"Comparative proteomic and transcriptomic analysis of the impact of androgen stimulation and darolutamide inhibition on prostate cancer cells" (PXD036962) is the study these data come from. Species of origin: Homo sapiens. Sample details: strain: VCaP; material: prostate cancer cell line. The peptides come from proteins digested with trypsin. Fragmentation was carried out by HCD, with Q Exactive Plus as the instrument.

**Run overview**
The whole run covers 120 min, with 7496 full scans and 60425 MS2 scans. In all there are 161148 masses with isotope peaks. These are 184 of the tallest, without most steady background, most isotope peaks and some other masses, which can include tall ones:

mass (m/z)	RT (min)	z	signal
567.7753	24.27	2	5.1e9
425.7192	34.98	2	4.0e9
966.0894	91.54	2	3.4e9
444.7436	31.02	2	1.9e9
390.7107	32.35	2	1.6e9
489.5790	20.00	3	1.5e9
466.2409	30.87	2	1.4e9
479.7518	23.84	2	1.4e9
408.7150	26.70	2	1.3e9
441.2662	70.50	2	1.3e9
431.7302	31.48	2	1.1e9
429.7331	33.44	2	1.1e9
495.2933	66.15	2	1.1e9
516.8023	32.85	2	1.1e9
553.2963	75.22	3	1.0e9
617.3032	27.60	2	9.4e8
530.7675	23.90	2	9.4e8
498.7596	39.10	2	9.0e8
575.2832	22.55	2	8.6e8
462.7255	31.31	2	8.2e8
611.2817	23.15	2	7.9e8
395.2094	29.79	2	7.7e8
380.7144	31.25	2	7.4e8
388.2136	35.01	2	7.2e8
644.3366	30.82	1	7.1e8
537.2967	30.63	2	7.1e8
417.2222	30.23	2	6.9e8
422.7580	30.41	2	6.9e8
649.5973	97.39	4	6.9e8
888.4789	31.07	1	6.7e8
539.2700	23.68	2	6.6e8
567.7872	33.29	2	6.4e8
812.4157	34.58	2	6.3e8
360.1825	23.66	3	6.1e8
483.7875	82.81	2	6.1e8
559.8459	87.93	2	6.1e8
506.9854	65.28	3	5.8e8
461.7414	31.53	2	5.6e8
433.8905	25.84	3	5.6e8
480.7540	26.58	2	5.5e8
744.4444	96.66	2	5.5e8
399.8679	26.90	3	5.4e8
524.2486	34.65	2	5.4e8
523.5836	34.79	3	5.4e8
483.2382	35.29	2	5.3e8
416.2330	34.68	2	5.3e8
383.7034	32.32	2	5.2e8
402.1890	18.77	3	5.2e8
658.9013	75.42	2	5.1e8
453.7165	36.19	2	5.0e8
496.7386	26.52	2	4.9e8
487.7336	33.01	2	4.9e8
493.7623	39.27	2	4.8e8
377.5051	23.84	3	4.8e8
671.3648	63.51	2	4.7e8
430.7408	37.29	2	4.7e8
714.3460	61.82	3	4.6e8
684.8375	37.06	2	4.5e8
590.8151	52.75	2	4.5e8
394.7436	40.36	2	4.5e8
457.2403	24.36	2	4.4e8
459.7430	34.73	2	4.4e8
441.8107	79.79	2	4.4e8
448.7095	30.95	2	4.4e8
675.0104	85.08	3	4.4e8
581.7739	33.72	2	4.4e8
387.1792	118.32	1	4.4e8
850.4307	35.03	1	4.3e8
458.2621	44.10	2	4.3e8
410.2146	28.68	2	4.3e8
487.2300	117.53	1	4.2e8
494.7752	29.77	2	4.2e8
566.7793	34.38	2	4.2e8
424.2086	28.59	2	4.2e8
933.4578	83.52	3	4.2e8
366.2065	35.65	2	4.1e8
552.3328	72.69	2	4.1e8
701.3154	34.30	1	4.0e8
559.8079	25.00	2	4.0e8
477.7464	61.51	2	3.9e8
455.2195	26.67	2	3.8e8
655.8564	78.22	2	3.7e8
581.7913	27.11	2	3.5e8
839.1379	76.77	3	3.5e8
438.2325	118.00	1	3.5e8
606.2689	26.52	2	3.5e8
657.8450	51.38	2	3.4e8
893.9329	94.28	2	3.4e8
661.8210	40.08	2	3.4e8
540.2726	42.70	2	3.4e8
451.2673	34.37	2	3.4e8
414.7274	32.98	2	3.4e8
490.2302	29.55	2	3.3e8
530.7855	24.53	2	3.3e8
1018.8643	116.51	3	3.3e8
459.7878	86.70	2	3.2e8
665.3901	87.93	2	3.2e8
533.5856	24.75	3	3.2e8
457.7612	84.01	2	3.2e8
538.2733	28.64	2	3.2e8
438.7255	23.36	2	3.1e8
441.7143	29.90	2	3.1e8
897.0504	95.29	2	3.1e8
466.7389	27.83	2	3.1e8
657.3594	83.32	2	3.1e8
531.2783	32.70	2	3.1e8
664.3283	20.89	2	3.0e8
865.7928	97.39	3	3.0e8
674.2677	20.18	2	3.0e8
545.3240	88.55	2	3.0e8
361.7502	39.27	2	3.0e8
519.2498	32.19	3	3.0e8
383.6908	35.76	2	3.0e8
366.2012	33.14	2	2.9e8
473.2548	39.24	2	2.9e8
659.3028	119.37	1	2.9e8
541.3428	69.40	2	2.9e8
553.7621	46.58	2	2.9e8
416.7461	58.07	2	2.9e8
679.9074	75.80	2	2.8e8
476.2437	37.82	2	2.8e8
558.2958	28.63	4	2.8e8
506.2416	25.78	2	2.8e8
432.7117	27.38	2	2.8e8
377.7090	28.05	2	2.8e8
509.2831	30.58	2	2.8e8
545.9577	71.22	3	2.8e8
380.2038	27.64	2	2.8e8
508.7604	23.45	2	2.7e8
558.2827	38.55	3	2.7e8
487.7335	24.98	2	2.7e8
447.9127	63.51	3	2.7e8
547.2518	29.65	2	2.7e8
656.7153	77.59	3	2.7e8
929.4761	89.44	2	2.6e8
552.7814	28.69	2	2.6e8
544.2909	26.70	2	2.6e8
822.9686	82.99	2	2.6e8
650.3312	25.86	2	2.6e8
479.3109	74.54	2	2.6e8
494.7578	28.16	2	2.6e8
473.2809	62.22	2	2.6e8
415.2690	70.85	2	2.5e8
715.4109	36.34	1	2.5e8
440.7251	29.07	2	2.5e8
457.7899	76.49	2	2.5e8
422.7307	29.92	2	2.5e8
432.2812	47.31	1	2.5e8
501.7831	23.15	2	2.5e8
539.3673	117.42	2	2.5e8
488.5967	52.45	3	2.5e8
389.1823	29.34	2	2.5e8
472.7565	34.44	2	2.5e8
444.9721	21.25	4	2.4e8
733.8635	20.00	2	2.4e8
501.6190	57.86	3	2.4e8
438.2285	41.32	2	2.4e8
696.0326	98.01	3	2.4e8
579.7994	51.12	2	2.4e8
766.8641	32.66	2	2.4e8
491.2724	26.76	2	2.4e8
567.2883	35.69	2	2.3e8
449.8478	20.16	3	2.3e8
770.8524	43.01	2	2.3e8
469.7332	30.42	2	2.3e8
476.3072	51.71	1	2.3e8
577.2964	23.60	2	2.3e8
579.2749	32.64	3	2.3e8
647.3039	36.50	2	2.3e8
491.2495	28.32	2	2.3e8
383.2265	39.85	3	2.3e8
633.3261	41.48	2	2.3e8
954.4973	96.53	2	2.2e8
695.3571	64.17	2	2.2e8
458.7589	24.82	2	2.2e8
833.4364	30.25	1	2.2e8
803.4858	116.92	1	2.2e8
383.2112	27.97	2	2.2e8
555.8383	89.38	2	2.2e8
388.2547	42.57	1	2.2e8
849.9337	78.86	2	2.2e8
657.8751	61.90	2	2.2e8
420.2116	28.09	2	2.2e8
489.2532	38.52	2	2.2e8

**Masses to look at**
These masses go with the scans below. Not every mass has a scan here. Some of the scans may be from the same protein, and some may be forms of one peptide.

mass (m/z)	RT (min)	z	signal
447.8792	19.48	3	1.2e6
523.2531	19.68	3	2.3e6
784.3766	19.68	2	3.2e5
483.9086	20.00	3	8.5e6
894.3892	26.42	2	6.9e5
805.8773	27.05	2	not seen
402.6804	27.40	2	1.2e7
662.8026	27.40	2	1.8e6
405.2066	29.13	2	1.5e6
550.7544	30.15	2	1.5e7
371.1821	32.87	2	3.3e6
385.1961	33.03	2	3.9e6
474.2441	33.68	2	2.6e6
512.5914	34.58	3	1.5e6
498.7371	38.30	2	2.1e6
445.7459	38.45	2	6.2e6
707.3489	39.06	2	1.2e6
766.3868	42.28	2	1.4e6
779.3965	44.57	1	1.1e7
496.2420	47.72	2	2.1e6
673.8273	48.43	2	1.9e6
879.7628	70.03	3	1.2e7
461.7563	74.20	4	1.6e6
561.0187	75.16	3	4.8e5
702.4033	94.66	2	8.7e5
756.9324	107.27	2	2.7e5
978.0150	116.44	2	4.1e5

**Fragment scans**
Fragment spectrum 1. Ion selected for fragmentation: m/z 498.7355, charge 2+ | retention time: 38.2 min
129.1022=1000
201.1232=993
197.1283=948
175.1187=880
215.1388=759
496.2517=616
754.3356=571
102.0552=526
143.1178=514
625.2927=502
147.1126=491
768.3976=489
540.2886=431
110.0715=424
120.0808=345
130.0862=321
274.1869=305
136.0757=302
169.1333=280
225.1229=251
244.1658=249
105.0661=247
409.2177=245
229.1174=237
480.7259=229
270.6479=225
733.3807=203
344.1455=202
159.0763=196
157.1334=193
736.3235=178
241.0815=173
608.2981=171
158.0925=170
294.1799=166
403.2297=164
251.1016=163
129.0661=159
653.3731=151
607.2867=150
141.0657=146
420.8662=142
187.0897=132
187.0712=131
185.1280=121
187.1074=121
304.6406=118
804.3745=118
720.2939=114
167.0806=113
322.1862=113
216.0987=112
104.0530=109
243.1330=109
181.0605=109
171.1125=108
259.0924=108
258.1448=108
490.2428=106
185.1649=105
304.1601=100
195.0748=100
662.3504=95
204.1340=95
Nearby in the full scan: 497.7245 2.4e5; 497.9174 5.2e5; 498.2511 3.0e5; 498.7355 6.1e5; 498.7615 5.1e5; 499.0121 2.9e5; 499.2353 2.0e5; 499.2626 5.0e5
Candidates:
  ELEESSFR, probability 0.99
Protein: Insulin receptor (INSR, P06213)
What each peak is: 102.0552 a1, 120.0808 F immonium, 158.0925 y1-NH3, 175.1187 y1, 215.1388 a2, 225.1229 b2-H2O, 243.1330 b2, 304.6406 y5-NH3++, 322.1862 y2, 409.2177 y3, 496.2517 y4, 607.2867 y5-H2O, 625.2927 y5, 736.3235 y6-H2O, 754.3356 y6
Looks chimeric with: DIDIHEVR, 2+, precursor 498.76. Ions: 229.1174 b2, 274.1869 y2, 344.1455 b3, 403.2297 y3, 540.2886 y4, 653.3731 y5, 768.3976 y6

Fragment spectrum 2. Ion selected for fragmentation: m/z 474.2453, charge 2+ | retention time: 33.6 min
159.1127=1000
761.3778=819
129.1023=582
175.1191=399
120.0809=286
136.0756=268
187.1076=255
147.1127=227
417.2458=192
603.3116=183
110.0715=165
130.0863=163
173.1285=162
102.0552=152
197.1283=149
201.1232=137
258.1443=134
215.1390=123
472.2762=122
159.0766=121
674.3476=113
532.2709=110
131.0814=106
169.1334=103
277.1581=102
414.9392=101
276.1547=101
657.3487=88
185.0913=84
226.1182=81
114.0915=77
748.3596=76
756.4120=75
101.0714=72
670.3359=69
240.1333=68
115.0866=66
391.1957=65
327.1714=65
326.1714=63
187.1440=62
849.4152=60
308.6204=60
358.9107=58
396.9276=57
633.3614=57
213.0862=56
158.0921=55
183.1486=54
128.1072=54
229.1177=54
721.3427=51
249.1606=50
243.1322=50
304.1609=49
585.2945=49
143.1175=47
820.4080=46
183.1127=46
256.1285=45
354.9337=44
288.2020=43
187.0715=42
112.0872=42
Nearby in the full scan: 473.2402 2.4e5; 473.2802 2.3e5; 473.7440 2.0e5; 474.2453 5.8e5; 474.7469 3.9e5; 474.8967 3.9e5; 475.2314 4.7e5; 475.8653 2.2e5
Candidates:
  SVSAADIER, probability 0.99
Protein: Katanin p60 ATPase-containing subunit A1 (KATNA1, O75449)
What each peak is: 102.0552 E immonium, 112.0872 R-NH3 immonium, 158.0921 y1-NH3, 159.1127 a2, 175.1191 y1, 187.1076 b2, 240.1333 int(VSA-H2O), 256.1285 b3-H2O, 258.1443 int(VSA), 304.1609 y2, 417.2458 y3, 532.2709 y4, 585.2945 y5-H2O, 603.3116 y5, 674.3476 y6, 761.3778 y7

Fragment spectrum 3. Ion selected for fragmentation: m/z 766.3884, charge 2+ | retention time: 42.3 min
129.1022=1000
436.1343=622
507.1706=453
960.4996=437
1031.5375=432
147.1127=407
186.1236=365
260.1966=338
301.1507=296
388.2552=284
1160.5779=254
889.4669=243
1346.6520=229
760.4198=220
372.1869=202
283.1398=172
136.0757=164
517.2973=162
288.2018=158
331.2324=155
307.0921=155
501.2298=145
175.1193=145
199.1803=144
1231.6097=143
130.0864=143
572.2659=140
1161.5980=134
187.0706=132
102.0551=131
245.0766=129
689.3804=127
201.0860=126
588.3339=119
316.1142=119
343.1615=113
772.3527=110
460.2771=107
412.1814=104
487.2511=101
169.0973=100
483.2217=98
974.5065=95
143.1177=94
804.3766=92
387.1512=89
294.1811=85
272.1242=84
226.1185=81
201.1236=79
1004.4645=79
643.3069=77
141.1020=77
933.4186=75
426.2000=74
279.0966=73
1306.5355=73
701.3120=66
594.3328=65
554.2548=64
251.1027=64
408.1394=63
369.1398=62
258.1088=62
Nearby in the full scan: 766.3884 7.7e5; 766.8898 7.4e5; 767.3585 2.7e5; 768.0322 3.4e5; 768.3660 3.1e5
Candidates:
  GKDAEAAEATAEGALK, probability 0.99
Protein: Nuclear receptor corepressor 2 (NCOR2, Q9Y618)
What each peak is: 102.0551 E immonium, 129.1022 y1-H2O, 130.0864 y1-NH3, 147.1127 y1, 169.0973 b2-NH3, 186.1236 b2, 187.0706 int(DA), 201.0860 int(AE), 258.1088 int(AEG), 260.1966 y2, 272.1242 int(AEA), 283.1398 b3-H2O, 301.1507 b3, 316.1142 int(DAE), 331.2324 y3, 343.1615 int(AEAA), 372.1869 b4, 387.1512 int(DAEA), 388.2552 y4, 483.2217 b5-H2O, 501.2298 b5, 517.2973 y5, 554.2548 b6-H2O, 572.2659 b6, 588.3339 y6, 643.3069 b7, 689.3804 y7, 760.4198 y8, 772.3527 b8, 889.4669 y9, 960.4996 y10, 1031.5375 y11, 1160.5779 y12, 1231.6097 y13, 1346.6520 y14

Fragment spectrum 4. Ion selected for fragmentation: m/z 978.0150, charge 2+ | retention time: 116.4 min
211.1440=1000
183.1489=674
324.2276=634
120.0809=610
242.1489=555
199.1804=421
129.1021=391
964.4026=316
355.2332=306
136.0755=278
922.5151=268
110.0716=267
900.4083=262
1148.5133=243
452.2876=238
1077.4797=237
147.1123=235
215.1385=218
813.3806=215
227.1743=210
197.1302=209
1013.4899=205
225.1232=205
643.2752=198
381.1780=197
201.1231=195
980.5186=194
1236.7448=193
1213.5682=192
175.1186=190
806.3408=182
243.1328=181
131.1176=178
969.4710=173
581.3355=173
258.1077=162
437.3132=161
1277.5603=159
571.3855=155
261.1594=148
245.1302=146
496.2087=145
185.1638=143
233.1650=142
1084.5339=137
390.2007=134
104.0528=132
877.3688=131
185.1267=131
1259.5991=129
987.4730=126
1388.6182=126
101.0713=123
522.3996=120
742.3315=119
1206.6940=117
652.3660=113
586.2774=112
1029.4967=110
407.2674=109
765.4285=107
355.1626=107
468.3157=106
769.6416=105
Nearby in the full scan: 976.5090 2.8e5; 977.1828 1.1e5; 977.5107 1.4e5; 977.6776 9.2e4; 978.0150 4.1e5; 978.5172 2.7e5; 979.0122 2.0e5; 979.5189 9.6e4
Candidates:
  LLPLLQEALSAYFDSM[Oxidation]K, probability 0.99
Protein: Exopolyphosphatase PRUNE1 (PRUNE1, Q86TP1)
What each peak is: 101.0713 Q immonium, 104.0528 M immonium, 120.0809 F immonium, 129.1021 y1-H2O, 136.0755 Y immonium, 147.1123 y1, 199.1804 a2, 227.1743 b2, 324.2276 b3, 355.2332 int(LLQ), 381.1780 y3, 437.3132 b4, 452.2876 int(PLLQ), 496.2087 y4, 643.2752 y5, 652.3660 int(PLLQEA), 806.3408 y6, 877.3688 y7, 900.4083 y8-CH4SO, 964.4026 y8, 1013.4899 y9-CH4SO, 1077.4797 y9, 1148.5133 y10, 1213.5682 y11-CH4SO, 1277.5603 y11, 1388.6182 y12-NH3

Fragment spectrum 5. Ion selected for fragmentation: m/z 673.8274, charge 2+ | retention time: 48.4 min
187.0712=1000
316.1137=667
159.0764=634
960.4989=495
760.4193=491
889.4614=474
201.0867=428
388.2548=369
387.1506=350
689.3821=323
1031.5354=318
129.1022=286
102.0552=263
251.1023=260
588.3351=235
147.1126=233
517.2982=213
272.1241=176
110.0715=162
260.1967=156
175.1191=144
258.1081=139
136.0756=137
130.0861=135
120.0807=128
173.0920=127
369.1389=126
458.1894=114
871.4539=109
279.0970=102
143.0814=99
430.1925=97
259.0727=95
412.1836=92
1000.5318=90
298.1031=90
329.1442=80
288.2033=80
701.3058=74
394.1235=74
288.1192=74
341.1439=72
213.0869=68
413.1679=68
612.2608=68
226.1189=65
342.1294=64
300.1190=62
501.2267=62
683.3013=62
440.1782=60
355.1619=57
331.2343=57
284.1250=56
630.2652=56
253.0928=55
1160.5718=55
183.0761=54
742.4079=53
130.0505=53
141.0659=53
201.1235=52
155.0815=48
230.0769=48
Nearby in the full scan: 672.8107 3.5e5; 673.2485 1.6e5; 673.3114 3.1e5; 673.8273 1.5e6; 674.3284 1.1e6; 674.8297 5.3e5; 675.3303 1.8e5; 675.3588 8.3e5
Compared with scan 3, this peptide measures about 185.12 Da lighter. Recurring here: scan 3's y5, y6, y7, y8, y9, y10, y11 and y12. Moved by the same mass: scan 3's b4 to 187.0712 (b2 here), b5 to 316.1137 (b3 here), b6 to 387.1506 (b4 here), b7 to 458.1894 (b5 here).
Candidates:
  DAEAAEATAEGALK, probability 0.99
Protein: Nuclear receptor corepressor 2 (NCOR2, Q9Y618)
What each peak is: 102.0552 E immonium, 129.1022 y1-H2O, 130.0861 y1-NH3, 143.0814 int(AA), 147.1126 y1, 155.0815 int(AT-H2O), 159.0764 a2, 173.0920 int(AT), 183.0761 int(AE-H2O), 187.0712 b2, 201.0867 int(AE), 258.1081 int(AEG), 260.1967 y2, 272.1241 int(AEA), 288.1192 a3, 298.1031 b3-H2O, 316.1137 b3, 329.1442 int(AEGA), 331.2343 y3, 369.1389 b4-H2O, 387.1506 b4, 388.2548 y4, 430.1925 a5, 440.1782 b5-H2O, 458.1894 b5, 517.2982 y5, 588.3351 y6, 689.3821 y7, 742.4079 y8-H2O, 760.4193 y8, 871.4539 y9-H2O, 889.4614 y9, 960.4989 y10, 1031.5354 y11, 1160.5718 y12

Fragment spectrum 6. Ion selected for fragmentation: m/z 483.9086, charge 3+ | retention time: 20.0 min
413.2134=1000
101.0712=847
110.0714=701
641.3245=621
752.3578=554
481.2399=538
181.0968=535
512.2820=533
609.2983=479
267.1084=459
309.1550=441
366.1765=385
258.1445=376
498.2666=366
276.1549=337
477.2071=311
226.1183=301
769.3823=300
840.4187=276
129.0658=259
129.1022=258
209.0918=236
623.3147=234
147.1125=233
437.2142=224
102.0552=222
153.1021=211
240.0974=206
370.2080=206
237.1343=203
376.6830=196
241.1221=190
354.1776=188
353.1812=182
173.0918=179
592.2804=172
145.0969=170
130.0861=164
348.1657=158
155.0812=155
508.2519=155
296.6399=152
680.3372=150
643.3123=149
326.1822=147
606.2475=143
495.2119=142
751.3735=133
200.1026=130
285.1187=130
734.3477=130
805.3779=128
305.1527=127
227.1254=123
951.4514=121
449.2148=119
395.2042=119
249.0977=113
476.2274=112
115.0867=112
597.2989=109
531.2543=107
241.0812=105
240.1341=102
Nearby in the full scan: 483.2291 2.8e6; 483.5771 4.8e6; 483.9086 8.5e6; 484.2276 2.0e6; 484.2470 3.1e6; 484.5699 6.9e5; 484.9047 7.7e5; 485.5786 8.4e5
Candidates: unidentified

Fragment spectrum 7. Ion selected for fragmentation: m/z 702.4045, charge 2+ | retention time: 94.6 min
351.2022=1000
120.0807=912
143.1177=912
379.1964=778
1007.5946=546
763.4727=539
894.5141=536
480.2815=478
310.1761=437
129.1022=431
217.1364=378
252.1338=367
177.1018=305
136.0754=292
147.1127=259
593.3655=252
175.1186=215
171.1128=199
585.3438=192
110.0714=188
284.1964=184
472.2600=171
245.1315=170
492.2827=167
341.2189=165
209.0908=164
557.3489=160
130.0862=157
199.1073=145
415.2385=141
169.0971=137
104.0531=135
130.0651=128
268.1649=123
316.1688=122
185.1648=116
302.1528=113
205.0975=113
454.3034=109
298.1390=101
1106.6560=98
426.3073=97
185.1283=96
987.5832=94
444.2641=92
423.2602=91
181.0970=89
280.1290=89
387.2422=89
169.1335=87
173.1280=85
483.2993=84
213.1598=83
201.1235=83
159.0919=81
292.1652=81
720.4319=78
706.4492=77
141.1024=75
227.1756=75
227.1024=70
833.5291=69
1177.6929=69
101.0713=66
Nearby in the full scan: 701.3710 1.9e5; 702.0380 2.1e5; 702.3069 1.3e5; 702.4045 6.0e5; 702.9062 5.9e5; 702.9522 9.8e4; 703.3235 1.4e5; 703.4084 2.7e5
Candidates:
  EPAVLMGILGIYK, probability 0.99
Protein: SCY1-like protein 2 (SCYL2, Q6P3W7)
What each peak is: 104.0531 M immonium, 129.1022 y1-H2O, 130.0862 y1-NH3, 136.0754 Y immonium, 147.1127 y1, 199.1073 a2, 209.0908 b2-H2O, 227.1024 b2, 268.1649 int(PAV), 280.1290 b3-H2O, 284.1964 int(AVL), 292.1652 y2-H2O, 298.1390 b3, 302.1528 int(LMG), 310.1761 y2, 341.2189 int(GILG), 379.1964 b4-H2O, 415.2385 int(AVLM), 423.2602 y3, 480.2815 y4, 492.2827 b5-H2O, 593.3655 y5, 706.4492 y6, 763.4727 y7, 894.5141 y8, 1007.5946 y9, 1106.6560 y10, 1177.6929 y11

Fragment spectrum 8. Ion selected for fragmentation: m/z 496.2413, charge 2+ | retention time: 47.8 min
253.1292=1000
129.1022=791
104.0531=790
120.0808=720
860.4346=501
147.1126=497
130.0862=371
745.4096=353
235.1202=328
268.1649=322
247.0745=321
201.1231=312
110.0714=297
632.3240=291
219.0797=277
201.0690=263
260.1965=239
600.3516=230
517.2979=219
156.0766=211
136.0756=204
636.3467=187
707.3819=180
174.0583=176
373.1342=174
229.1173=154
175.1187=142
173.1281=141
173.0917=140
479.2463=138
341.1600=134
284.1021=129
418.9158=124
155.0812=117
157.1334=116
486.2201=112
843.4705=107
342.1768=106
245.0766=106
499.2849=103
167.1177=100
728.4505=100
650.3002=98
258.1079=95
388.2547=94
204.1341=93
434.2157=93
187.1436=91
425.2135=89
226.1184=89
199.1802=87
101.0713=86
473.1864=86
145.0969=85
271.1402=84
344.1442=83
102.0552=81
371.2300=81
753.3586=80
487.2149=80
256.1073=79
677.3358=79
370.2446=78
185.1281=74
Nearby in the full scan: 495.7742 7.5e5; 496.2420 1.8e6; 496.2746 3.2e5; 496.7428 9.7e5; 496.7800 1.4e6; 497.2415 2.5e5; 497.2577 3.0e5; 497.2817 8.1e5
Candidates:
  MDLDEQLK, probability 0.99
Protein: Transcription elongation factor SPT5 (SUPT5H, O00267)
What each peak is: 101.0713 Q immonium, 102.0552 E immonium, 104.0531 M immonium, 129.1022 y1-H2O, 130.0862 y1-NH3, 147.1126 y1, 219.0797 a2, 247.0745 b2, 260.1965 y2, 344.1442 int(DLD), 370.2446 y3-H2O, 371.2300 y3-NH3, 373.1342 int(DEQ), 388.2547 y3, 473.1864 int(DLDE), 486.2201 int(LDEQ), 499.2849 y4-H2O, 517.2979 y4, 632.3240 y5, 745.4096 y6, 860.4346 y7

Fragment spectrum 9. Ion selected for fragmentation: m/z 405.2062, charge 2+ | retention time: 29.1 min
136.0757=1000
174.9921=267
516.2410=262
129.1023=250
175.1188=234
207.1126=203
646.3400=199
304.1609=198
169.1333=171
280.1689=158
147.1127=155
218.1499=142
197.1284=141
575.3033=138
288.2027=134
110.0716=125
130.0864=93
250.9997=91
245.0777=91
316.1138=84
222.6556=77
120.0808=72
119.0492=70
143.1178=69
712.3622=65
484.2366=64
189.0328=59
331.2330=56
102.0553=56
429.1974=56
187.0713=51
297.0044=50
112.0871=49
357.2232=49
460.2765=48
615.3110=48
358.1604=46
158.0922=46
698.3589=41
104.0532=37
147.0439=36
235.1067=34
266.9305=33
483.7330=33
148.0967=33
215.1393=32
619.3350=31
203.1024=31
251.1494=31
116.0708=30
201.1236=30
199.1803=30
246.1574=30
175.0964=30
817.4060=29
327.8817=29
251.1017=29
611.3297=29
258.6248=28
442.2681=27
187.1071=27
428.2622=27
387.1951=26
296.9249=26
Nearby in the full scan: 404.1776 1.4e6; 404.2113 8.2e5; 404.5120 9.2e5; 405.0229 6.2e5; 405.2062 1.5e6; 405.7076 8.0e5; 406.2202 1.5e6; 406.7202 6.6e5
Candidates:
  YADELAK, probability 0.99
Protein: Tax1-binding protein 1 (TAX1BP1, Q86VP1)
What each peak is: 102.0553 E immonium, 129.1023 y1-H2O, 130.0864 y1-NH3, 136.0757 Y immonium, 147.1127 y1, 201.1236 y2-NH3, 207.1126 a2, 218.1499 y2, 235.1067 b2, 316.1138 int(ADE), 331.2330 y3, 358.1604 int(DEL), 429.1974 int(ADEL), 442.2681 y4-H2O, 460.2765 y4, 575.3033 y5, 646.3400 y6

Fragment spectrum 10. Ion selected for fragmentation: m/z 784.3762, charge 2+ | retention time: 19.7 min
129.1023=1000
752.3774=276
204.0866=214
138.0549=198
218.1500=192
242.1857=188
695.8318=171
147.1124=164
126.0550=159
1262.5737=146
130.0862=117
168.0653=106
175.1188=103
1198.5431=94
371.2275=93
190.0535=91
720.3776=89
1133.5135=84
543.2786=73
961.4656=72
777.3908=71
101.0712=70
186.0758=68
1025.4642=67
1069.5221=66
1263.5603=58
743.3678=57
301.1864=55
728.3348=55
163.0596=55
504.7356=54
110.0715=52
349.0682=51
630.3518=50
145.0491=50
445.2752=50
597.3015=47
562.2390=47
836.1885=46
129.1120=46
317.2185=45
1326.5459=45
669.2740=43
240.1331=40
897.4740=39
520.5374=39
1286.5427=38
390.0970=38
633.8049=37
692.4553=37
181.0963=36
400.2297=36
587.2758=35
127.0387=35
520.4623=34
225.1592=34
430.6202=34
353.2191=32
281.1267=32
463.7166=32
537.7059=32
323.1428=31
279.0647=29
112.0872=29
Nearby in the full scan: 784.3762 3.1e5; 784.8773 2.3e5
Candidates:
  LKEGDTM[Oxidation]M[Oxidation]GQQVAK, probability 0.99
Protein: Prostaglandin reductase 1 (PTGR1, Q14914)
What each peak is: 101.0712 Q immonium, 129.1023 y1-H2O, 130.0862 y1-NH3, 147.1124 y1, 218.1500 y2, 225.1592 b2-NH3, 242.1857 b2, 317.2185 y3, 353.2191 b3-H2O, 371.2275 b3, 445.2752 y4, 543.2786 b5, 562.2390 b10++, 630.3518 y6, 752.3774 precursor-CH4SO++, 777.3908 y7, 1025.4642 y9, 1326.5459 y12

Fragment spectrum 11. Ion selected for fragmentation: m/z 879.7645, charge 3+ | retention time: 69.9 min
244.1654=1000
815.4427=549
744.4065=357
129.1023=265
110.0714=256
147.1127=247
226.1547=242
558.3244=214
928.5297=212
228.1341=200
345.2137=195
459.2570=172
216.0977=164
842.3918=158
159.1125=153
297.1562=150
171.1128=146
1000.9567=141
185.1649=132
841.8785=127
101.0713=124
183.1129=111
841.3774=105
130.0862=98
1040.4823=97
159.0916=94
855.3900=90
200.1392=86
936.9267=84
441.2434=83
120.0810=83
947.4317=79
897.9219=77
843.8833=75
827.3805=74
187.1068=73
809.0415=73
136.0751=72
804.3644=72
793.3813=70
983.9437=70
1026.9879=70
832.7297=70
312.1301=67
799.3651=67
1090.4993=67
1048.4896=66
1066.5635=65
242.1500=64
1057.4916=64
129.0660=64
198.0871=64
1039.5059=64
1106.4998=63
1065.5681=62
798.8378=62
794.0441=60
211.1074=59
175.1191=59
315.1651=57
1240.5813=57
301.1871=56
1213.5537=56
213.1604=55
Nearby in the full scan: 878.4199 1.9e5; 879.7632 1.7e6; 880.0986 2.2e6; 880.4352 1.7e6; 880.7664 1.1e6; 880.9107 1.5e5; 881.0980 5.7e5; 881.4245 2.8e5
Candidates:
  KPLSGNSNSSGSESFKFVEQQSYK picked at isotope +2, probability 0.45
  FNGGGHINHSIFWTNLSPNGGGEPK, probability 0.20
  something unlisted, probability 0.35
The fragments do not clearly separate these candidates.
Protein: Protein SCAF11 (SCAF11, Q99590), if the peptide is right
What each peak is (first sequence): 101.0713 Q immonium, 120.0810 F immonium, 129.1023 y1-H2O, 130.0862 y1-NH3, 136.0751 Y immonium, 147.1127 y1, 226.1547 b2, 242.1500 b5++

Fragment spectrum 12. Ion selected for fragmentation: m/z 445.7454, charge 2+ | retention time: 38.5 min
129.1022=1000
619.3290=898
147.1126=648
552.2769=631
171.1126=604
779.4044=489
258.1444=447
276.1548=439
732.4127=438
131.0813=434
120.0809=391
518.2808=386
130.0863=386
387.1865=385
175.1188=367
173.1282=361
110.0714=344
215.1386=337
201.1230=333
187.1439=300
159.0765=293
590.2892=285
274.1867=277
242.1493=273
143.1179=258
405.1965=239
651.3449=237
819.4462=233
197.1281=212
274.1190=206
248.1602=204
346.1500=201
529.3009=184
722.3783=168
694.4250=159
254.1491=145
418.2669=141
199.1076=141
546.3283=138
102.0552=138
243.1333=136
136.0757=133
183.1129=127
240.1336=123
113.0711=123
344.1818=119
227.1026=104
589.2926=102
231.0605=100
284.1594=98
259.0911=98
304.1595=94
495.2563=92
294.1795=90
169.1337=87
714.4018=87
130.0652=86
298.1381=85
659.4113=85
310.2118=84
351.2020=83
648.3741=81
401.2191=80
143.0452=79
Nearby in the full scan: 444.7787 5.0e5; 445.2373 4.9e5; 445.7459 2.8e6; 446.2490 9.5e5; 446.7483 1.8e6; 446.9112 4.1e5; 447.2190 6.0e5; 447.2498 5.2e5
Candidates:
  ASLTLEEK, probability 0.99
Protein: SCY1-like protein 2 (SCYL2, Q6P3W7)
What each peak is: 102.0552 E immonium, 129.1022 y1-H2O, 130.0863 y1-NH3, 131.0813 a2, 147.1126 y1, 159.0765 b2, 254.1491 b3-H2O, 258.1444 y2-H2O, 276.1548 y2, 344.1818 int(TLE), 387.1865 y3-H2O, 401.2191 y7-H2O++, 405.1965 y3, 518.2808 y4, 619.3290 y5, 714.4018 y6-H2O, 732.4127 y6, 819.4462 y7

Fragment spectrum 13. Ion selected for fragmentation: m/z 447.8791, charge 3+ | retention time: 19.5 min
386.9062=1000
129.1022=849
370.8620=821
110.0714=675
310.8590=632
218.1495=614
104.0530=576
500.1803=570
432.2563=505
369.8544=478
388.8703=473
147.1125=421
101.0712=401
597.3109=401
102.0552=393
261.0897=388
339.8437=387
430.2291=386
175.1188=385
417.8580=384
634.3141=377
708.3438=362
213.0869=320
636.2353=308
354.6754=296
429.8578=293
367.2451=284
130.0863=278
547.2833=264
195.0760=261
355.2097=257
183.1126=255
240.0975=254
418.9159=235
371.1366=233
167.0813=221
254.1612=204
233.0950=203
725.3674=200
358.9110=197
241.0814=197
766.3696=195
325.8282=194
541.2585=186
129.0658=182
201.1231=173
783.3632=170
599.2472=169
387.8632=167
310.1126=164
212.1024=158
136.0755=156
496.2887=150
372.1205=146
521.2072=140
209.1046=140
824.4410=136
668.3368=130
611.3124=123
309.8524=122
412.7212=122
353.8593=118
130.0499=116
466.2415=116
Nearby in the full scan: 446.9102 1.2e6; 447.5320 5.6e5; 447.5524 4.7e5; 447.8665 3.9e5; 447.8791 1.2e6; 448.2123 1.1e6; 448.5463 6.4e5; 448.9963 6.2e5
Candidates:
  QEMEVQNQHAK, probability 0.99
Protein: Nibrin (NBN, O60934)
What each peak is: 101.0712 a1, 102.0552 E immonium, 104.0530 M immonium, 110.0714 H immonium, 129.1022 y1-H2O, 130.0863 y1-NH3, 147.1125 y1, 201.1231 y2-NH3, 218.1495 y2, 240.0975 b2-H2O, 241.0814 b2-NH3, 354.6754 y6-NH3++, 355.2097 y3, 371.1366 b3-H2O, 372.1205 b3-NH3, 412.7212 y7++, 466.2415 y4-NH3, 500.1803 b4-H2O, 597.3109 y5, 599.2472 b5-H2O, 708.3438 y6-NH3, 725.3674 y6, 824.4410 y7

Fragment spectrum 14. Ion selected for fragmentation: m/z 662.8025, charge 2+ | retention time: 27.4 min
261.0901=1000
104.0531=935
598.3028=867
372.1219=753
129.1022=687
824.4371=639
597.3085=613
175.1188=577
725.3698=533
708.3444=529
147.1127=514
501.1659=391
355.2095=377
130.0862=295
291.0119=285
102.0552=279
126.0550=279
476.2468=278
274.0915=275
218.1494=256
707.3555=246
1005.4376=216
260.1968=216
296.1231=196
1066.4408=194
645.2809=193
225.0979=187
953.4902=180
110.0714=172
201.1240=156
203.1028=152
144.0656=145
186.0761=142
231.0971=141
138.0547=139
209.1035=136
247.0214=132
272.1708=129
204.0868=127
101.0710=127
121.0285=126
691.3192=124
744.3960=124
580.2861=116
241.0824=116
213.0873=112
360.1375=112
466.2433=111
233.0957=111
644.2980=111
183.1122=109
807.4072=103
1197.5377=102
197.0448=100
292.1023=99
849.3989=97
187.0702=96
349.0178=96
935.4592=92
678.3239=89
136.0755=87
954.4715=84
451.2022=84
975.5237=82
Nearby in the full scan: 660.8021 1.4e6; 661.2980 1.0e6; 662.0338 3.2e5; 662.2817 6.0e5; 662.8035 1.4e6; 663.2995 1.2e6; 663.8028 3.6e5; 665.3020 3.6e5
Relative to scan 13, this peptide measures about 17.03 Da lighter. The peaks in common include scan 13's y1, y2, y3, y5, y6 and y7.
Candidates:
  [Gln->pyro-Glu]-QEMEVQNQHAK, probability 0.99
Protein: Nibrin (NBN, O60934)
What each peak is: 101.0710 Q immonium, 102.0552 E immonium, 104.0531 M immonium, 110.0714 H immonium, 129.1022 y1-H2O, 130.0862 y1-NH3, 147.1127 y1, 201.1240 y2-NH3, 209.1035 int(HA), 213.0873 a2, 218.1494 y2, 233.0957 int(EM-CO), 241.0824 b2, 261.0901 int(EM), 355.2095 y3, 372.1219 b3, 451.2022 int(NQHA), 466.2433 y4-NH3, 501.1659 b4, 580.2861 y5-NH3, 597.3085 y5, 708.3444 y6-NH3, 725.3698 y6, 807.4072 y7-NH3, 824.4371 y7, 953.4902 y8
Looks chimeric with: KSNFSNSADDIK, 2+, precursor 663.32. Ions: 260.1968 y2, 678.3239 b6, 849.3989 y8, 1066.4408 b10, 1197.5377 y11

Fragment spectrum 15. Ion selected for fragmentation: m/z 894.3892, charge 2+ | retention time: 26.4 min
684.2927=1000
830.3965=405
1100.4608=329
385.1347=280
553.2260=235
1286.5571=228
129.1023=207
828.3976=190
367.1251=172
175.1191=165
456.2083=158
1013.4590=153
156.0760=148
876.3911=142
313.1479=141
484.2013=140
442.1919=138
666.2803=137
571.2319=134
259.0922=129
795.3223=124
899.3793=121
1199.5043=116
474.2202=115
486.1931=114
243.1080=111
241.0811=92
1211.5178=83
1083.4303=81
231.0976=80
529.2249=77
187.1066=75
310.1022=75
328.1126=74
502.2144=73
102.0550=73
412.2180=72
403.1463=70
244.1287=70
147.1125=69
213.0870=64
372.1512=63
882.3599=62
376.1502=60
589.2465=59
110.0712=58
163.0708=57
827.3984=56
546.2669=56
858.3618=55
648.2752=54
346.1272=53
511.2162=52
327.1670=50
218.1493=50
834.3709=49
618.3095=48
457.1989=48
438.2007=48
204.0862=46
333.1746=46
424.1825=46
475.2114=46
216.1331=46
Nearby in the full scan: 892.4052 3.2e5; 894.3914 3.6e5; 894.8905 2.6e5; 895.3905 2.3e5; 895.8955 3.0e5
Candidates:
  EESGVSVSNSQPTNESH, probability 0.99
Protein: Equilibrative nucleoside transporter 1 (SLC29A1, Q99808)
What each peak is: 102.0550 a1, 110.0712 H immonium, 156.0760 y1, 187.1066 int(VS), 231.0976 a2, 241.0811 b2-H2O, 243.1080 y2, 244.1287 int(SGV), 259.0922 b2, 313.1479 int(SQP), 327.1670 int(QPT), 328.1126 b3-H2O, 346.1272 b3, 372.1512 y3, 385.1347 b4-H2O, 403.1463 b4, 442.1919 int(PTNE), 474.2202 a5, 484.2013 b5-H2O, 486.1931 y4, 502.2144 b5, 529.2249 int(PTNES), 571.2319 b6-H2O, 589.2465 b6, 666.2803 y6-H2O, 684.2927 y6, 795.3223 y7-NH3, 882.3599 y8-NH3, 899.3793 y8, 1083.4303 y10-NH3, 1100.4608 y10, 1286.5571 y12

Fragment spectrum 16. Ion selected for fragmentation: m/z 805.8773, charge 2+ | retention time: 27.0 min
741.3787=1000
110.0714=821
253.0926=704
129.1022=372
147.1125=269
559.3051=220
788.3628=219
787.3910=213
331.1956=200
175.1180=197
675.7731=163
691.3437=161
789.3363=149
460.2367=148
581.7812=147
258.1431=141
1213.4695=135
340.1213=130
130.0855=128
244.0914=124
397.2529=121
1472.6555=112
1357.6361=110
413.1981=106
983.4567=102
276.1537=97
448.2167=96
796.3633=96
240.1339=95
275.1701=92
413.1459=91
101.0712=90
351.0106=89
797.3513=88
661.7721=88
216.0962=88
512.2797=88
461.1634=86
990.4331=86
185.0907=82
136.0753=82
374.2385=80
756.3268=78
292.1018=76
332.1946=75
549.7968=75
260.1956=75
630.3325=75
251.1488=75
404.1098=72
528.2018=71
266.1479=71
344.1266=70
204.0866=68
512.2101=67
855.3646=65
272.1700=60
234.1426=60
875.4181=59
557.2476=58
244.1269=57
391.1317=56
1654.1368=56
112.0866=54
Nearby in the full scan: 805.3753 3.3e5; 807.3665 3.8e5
Candidates:
  HDSSTVEVQDDHIK picked at isotope +1, probability 0.99
Protein: AT-rich interactive domain-containing protein 4B (ARID4B, Q4LE39)
What each peak is: 101.0712 Q immonium, 110.0714 H immonium, 129.1022 y1-H2O, 130.0855 y1-NH3, 147.1125 y1, 253.0926 b2, 260.1956 y2, 340.1213 b3, 397.2529 y3, 512.2797 y4, 528.2018 b5, 675.7731 b12++, 756.3268 b7, 796.3633 precursor-H2O++, 855.3646 b8, 983.4567 b9, 1213.4695 b11, 1357.6361 y12, 1472.6555 y13

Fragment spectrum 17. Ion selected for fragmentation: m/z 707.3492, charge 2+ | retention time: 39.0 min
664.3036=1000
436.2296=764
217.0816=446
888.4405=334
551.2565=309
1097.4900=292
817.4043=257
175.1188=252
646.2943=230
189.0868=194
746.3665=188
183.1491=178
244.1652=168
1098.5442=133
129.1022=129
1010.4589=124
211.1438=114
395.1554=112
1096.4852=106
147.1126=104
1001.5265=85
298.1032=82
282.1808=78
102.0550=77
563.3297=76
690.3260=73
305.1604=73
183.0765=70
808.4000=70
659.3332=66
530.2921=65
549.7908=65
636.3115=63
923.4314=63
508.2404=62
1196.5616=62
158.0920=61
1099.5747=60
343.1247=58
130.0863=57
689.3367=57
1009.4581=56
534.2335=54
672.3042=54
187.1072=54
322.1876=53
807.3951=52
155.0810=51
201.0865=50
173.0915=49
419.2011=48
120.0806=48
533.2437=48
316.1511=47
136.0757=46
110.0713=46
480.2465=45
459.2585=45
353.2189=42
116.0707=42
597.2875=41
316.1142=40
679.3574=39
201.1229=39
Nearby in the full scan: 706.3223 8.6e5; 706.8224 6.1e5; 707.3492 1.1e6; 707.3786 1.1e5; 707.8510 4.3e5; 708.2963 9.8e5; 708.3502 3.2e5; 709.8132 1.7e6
Candidates:
  EADPLAASEASQPK, probability 0.99
Protein: Phosphatidylinositol 4-kinase alpha (PI4KA, P42356) (or a close relative)
What each peak is: 102.0550 a1, 129.1022 y1-H2O, 130.0863 y1-NH3, 147.1126 y1, 173.0915 a2, 183.0765 b2-H2O, 201.0865 b2, 244.1652 y2, 282.1808 int(PLA), 298.1032 b3-H2O, 316.1142 b3, 353.2189 int(PLAA), 395.1554 b4-H2O, 459.2585 y4, 508.2404 b5-H2O, 530.2921 y5, 549.7908 y11++, 597.2875 b6, 659.3332 y6, 746.3665 y7, 817.4043 y8, 888.4405 y9, 1001.5265 y10

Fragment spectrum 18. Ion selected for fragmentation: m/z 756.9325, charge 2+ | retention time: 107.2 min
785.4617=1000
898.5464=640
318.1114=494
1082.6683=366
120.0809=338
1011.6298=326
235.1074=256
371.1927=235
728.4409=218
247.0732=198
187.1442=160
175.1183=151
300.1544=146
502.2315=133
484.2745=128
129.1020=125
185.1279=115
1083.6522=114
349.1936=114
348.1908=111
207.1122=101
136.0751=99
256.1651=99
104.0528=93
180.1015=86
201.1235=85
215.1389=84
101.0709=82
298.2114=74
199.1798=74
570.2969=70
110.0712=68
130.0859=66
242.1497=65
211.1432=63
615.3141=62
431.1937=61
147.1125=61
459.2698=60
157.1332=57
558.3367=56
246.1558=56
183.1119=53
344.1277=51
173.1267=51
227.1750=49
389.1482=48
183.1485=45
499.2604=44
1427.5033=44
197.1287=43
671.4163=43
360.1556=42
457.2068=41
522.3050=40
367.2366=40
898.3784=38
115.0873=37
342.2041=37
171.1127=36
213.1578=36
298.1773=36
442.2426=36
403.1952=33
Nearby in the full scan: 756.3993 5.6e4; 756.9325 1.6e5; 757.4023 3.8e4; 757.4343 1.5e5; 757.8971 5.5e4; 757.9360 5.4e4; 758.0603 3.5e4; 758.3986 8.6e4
Candidates:
  MDALALLGGLVNVAR, probability 0.99
Protein: Progestin and adipoQ receptor family member 4 (PAQR4, Q8N4S7)
What each peak is: 104.0528 M immonium, 157.1332 int(AL-CO), 171.1127 int(LG), 175.1183 y1, 185.1279 int(AL), 199.1798 int(LL-CO), 213.1578 int(LV), 227.1750 int(LL), 246.1558 y2, 247.0732 b2, 256.1651 int(ALA), 298.2114 int(LAL), 300.1544 int(DAL), 318.1114 b3, 371.1927 int(DALA), 431.1937 b4, 442.2426 y4-NH3, 459.2698 y4, 502.2315 b5, 558.3367 y5, 615.3141 b6, 671.4163 y6, 728.4409 y7, 785.4617 y8, 898.5464 y9, 1011.6298 y10, 1082.6683 y11

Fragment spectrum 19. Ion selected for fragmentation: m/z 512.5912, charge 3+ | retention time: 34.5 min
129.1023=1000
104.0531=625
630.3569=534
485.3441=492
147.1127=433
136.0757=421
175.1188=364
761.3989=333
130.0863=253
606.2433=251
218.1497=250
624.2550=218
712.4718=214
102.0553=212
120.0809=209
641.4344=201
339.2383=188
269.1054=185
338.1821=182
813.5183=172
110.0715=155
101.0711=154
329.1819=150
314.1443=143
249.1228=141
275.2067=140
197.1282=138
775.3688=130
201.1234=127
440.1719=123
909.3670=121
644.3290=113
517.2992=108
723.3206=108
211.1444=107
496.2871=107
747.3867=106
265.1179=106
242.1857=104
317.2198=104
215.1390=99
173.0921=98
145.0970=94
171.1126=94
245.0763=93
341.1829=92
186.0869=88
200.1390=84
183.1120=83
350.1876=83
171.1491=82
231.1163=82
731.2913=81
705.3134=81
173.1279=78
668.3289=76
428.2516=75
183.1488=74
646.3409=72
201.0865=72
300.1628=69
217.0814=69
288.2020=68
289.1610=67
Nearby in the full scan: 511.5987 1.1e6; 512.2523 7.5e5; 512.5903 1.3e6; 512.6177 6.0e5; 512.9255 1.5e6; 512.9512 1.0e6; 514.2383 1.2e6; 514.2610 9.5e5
Against scan 10, the neutral mass is about 31.99 Da lighter. Recurring here: that scan's b2, y1, y2, y3 and y6.
Candidates:
  LKEGDTMMGQQVAK, probability 0.99
Protein: Prostaglandin reductase 1 (PTGR1, Q14914)
What each peak is: 101.0711 Q immonium, 102.0553 E immonium, 104.0531 M immonium, 129.1023 y1-H2O, 130.0863 y1-NH3, 147.1127 y1, 200.1390 y2-H2O, 201.1234 y2-NH3, 218.1497 y2, 242.1857 b2, 314.1443 int(GQQ), 317.2198 y3, 428.2516 b4, 630.3569 y6, 644.3290 b6, 761.3989 y7, 775.3688 b7

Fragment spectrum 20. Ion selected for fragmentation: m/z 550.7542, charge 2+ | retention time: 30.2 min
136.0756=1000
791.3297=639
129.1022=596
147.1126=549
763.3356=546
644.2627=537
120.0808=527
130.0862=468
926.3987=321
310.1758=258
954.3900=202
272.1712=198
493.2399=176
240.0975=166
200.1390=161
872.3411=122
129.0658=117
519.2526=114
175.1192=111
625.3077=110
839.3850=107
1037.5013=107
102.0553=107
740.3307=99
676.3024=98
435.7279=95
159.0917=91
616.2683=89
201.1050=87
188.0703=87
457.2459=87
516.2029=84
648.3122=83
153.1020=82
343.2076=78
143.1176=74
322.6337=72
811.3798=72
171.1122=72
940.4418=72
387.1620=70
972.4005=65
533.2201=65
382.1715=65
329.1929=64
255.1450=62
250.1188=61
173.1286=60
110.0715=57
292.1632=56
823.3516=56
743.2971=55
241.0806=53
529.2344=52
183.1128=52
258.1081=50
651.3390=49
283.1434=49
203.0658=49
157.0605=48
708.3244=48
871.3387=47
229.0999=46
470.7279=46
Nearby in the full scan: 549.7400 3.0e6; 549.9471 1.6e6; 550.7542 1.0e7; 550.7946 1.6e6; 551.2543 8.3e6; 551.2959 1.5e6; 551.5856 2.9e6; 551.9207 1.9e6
Candidates:
  DDREQFYK, probability 0.99
Protein: Ubiquitin-conjugating enzyme E2 G2 (UBE2G2, P60604)
What each peak is: 102.0553 E immonium, 120.0808 F immonium, 129.1022 y1-H2O, 130.0862 y1-NH3, 136.0756 Y immonium, 147.1126 y1, 203.0658 a2, 240.0975 int(EQ-H2O), 258.1081 int(EQ), 292.1632 y2-H2O, 310.1758 y2, 322.6337 b5++, 387.1620 b3, 435.7279 y6++, 457.2459 y3, 493.2399 y7++, 516.2029 b4, 529.2344 int(DREQ), 616.2683 a5, 644.2627 b5, 763.3356 a6, 791.3297 b6, 926.3987 a7, 954.3900 b7

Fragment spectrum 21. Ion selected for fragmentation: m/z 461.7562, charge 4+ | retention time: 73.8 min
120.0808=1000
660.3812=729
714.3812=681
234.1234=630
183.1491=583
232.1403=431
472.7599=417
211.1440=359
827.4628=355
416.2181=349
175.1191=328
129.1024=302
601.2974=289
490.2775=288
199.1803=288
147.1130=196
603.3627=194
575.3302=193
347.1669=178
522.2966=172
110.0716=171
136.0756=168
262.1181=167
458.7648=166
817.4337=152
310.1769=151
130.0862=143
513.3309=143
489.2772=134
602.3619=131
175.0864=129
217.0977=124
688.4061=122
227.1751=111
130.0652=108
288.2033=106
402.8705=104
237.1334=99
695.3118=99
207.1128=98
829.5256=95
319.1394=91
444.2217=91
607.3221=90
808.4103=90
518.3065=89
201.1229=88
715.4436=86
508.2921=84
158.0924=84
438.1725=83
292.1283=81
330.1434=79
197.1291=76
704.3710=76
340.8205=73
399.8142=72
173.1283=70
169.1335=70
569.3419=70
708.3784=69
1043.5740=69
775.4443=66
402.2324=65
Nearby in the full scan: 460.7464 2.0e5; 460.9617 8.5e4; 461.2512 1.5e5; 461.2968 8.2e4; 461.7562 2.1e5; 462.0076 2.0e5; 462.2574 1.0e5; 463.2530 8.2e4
Candidates:
  VHLMVHNLVPPFLDGR, probability 0.99
Protein: Pre-mRNA-splicing factor ATP-dependent RNA helicase PRP16 (DHX38, Q92620)
What each peak is: 110.0716 H immonium, 120.0808 F immonium, 158.0924 y1-NH3, 175.1191 y1, 232.1403 y2, 237.1334 b2, 330.1434 y3-NH3, 347.1669 y3, 416.2181 b7++, 472.7599 b8++, 522.2966 b9++, 607.3221 y5, 704.3710 y6, 1043.5740 b9

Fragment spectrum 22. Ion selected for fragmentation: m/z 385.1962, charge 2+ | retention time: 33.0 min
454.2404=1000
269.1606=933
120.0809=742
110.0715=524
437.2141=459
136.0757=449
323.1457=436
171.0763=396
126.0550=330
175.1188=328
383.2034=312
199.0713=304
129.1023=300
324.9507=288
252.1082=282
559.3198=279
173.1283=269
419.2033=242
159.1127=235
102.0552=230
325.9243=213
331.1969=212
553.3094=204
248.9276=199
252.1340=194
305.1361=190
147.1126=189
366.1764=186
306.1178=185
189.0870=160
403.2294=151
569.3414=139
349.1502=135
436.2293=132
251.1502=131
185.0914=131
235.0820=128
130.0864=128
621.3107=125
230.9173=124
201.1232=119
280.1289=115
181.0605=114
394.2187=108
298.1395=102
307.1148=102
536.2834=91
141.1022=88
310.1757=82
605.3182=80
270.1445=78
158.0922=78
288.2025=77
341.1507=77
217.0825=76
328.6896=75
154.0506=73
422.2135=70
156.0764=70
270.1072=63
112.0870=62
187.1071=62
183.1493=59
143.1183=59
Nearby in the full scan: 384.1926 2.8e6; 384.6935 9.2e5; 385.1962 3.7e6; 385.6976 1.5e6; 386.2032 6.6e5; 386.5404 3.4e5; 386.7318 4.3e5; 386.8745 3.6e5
Candidates:
  ESVANHL, probability 0.98
Protein: GATA zinc finger domain-containing protein 1 (GATAD1, Q8WUU5)
What each peak is: 102.0552 a1, 110.0715 H immonium, 189.0870 a2, 199.0713 b2-H2O, 217.0825 b2, 251.1502 y2-H2O, 269.1606 y2, 298.1395 b3-H2O, 323.1457 int(ANH), 366.1764 y3-NH3, 383.2034 y3, 422.2135 int(VANH), 436.2293 y4-H2O, 437.2141 y4-NH3, 454.2404 y4, 536.2834 y5-NH3, 553.3094 y5

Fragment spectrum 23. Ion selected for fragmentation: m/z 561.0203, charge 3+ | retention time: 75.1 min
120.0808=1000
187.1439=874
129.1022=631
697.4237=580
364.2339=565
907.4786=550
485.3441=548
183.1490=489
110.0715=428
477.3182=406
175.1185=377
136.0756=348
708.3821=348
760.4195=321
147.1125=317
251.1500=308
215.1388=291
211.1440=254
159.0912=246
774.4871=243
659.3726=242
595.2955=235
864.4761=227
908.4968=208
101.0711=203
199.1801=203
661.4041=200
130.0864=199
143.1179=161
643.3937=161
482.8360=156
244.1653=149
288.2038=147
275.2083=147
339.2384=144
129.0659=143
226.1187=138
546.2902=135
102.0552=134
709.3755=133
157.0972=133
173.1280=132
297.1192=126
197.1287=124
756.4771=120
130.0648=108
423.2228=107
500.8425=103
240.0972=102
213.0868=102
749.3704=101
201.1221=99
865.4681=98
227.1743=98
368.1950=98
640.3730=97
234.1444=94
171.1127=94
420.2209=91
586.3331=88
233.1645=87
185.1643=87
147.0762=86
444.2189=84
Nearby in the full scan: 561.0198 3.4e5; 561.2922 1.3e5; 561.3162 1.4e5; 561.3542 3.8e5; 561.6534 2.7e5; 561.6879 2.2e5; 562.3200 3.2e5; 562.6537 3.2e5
Candidates:
  LHLIPSLPLPDPIKK, probability 0.99
Protein: Ankyrin repeat and SOCS box protein 1 (ASB1, Q9Y576)
What each peak is: 110.0715 H immonium, 129.1022 y1-H2O, 130.0864 y1-NH3, 147.1125 y1, 251.1500 b2, 275.2083 y2, 339.2384 int(PIK), 364.2339 b3, 423.2228 int(PLPD), 477.3182 b4, 485.3441 y4, 643.3937 b6-H2O, 661.4041 b6, 697.4237 y6, 756.4771 b7-H2O, 774.4871 b7

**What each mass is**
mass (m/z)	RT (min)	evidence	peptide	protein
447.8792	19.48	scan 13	QEMEVQNQHAK	NBN
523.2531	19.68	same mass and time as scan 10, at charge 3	LKEGDTM[Oxidation]M[Oxidation]GQQVAK	PTGR1
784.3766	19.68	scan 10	LKEGDTM[Oxidation]M[Oxidation]GQQVAK	PTGR1
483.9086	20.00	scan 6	unlabelled	-
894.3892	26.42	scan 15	EESGVSVSNSQPTNESH	SLC29A1
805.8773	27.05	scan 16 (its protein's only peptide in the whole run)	HDSSTVEVQDDHIK picked at isotope +1	ARID4B (rests on one peptide)
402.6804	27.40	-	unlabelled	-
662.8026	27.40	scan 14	[Gln->pyro-Glu]-QEMEVQNQHAK	NBN
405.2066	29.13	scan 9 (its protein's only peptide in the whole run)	YADELAK	TAX1BP1 (rests on one peptide)
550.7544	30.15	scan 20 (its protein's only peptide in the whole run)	DDREQFYK	UBE2G2 (rests on one peptide)
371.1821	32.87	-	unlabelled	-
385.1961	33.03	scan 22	ESVANHL	GATAD1
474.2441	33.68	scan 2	SVSAADIER	KATNA1
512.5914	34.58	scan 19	LKEGDTMMGQQVAK	PTGR1
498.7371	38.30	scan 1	ELEESSFR	INSR
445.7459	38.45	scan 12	ASLTLEEK	SCYL2
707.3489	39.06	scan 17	EADPLAASEASQPK	PI4KA (or a close relative)
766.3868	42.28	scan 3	GKDAEAAEATAEGALK	NCOR2
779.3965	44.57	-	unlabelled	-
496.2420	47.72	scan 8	MDLDEQLK	SUPT5H
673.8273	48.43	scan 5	DAEAAEATAEGALK	NCOR2
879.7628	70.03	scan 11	KPLSGNSNSSGSESFKFVEQQSYK picked at isotope +2 (only a guess)	SCAF11, if the peptide is right
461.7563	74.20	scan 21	VHLMVHNLVPPFLDGR	DHX38
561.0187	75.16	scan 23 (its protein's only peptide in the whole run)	LHLIPSLPLPDPIKK	ASB1 (rests on one peptide)
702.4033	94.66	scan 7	EPAVLMGILGIYK	SCYL2
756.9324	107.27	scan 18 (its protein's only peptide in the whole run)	MDALALLGGLVNVAR	PAQR4 (rests on one peptide)
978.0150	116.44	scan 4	LLPLLQEALSAYFDSM[Oxidation]K	PRUNE1

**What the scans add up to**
- Scans 3 and 5: 2 peptides of Nuclear receptor corepressor 2 (NCOR2, Q9Y618). These scans cover residues 877-892 of its 2514 residues.
- Scans 7 and 12: 2 peptides of SCY1-like protein 2 (SCYL2, Q6P3W7). These scans cover residues 539-551 and 676-683 of its 929 residues.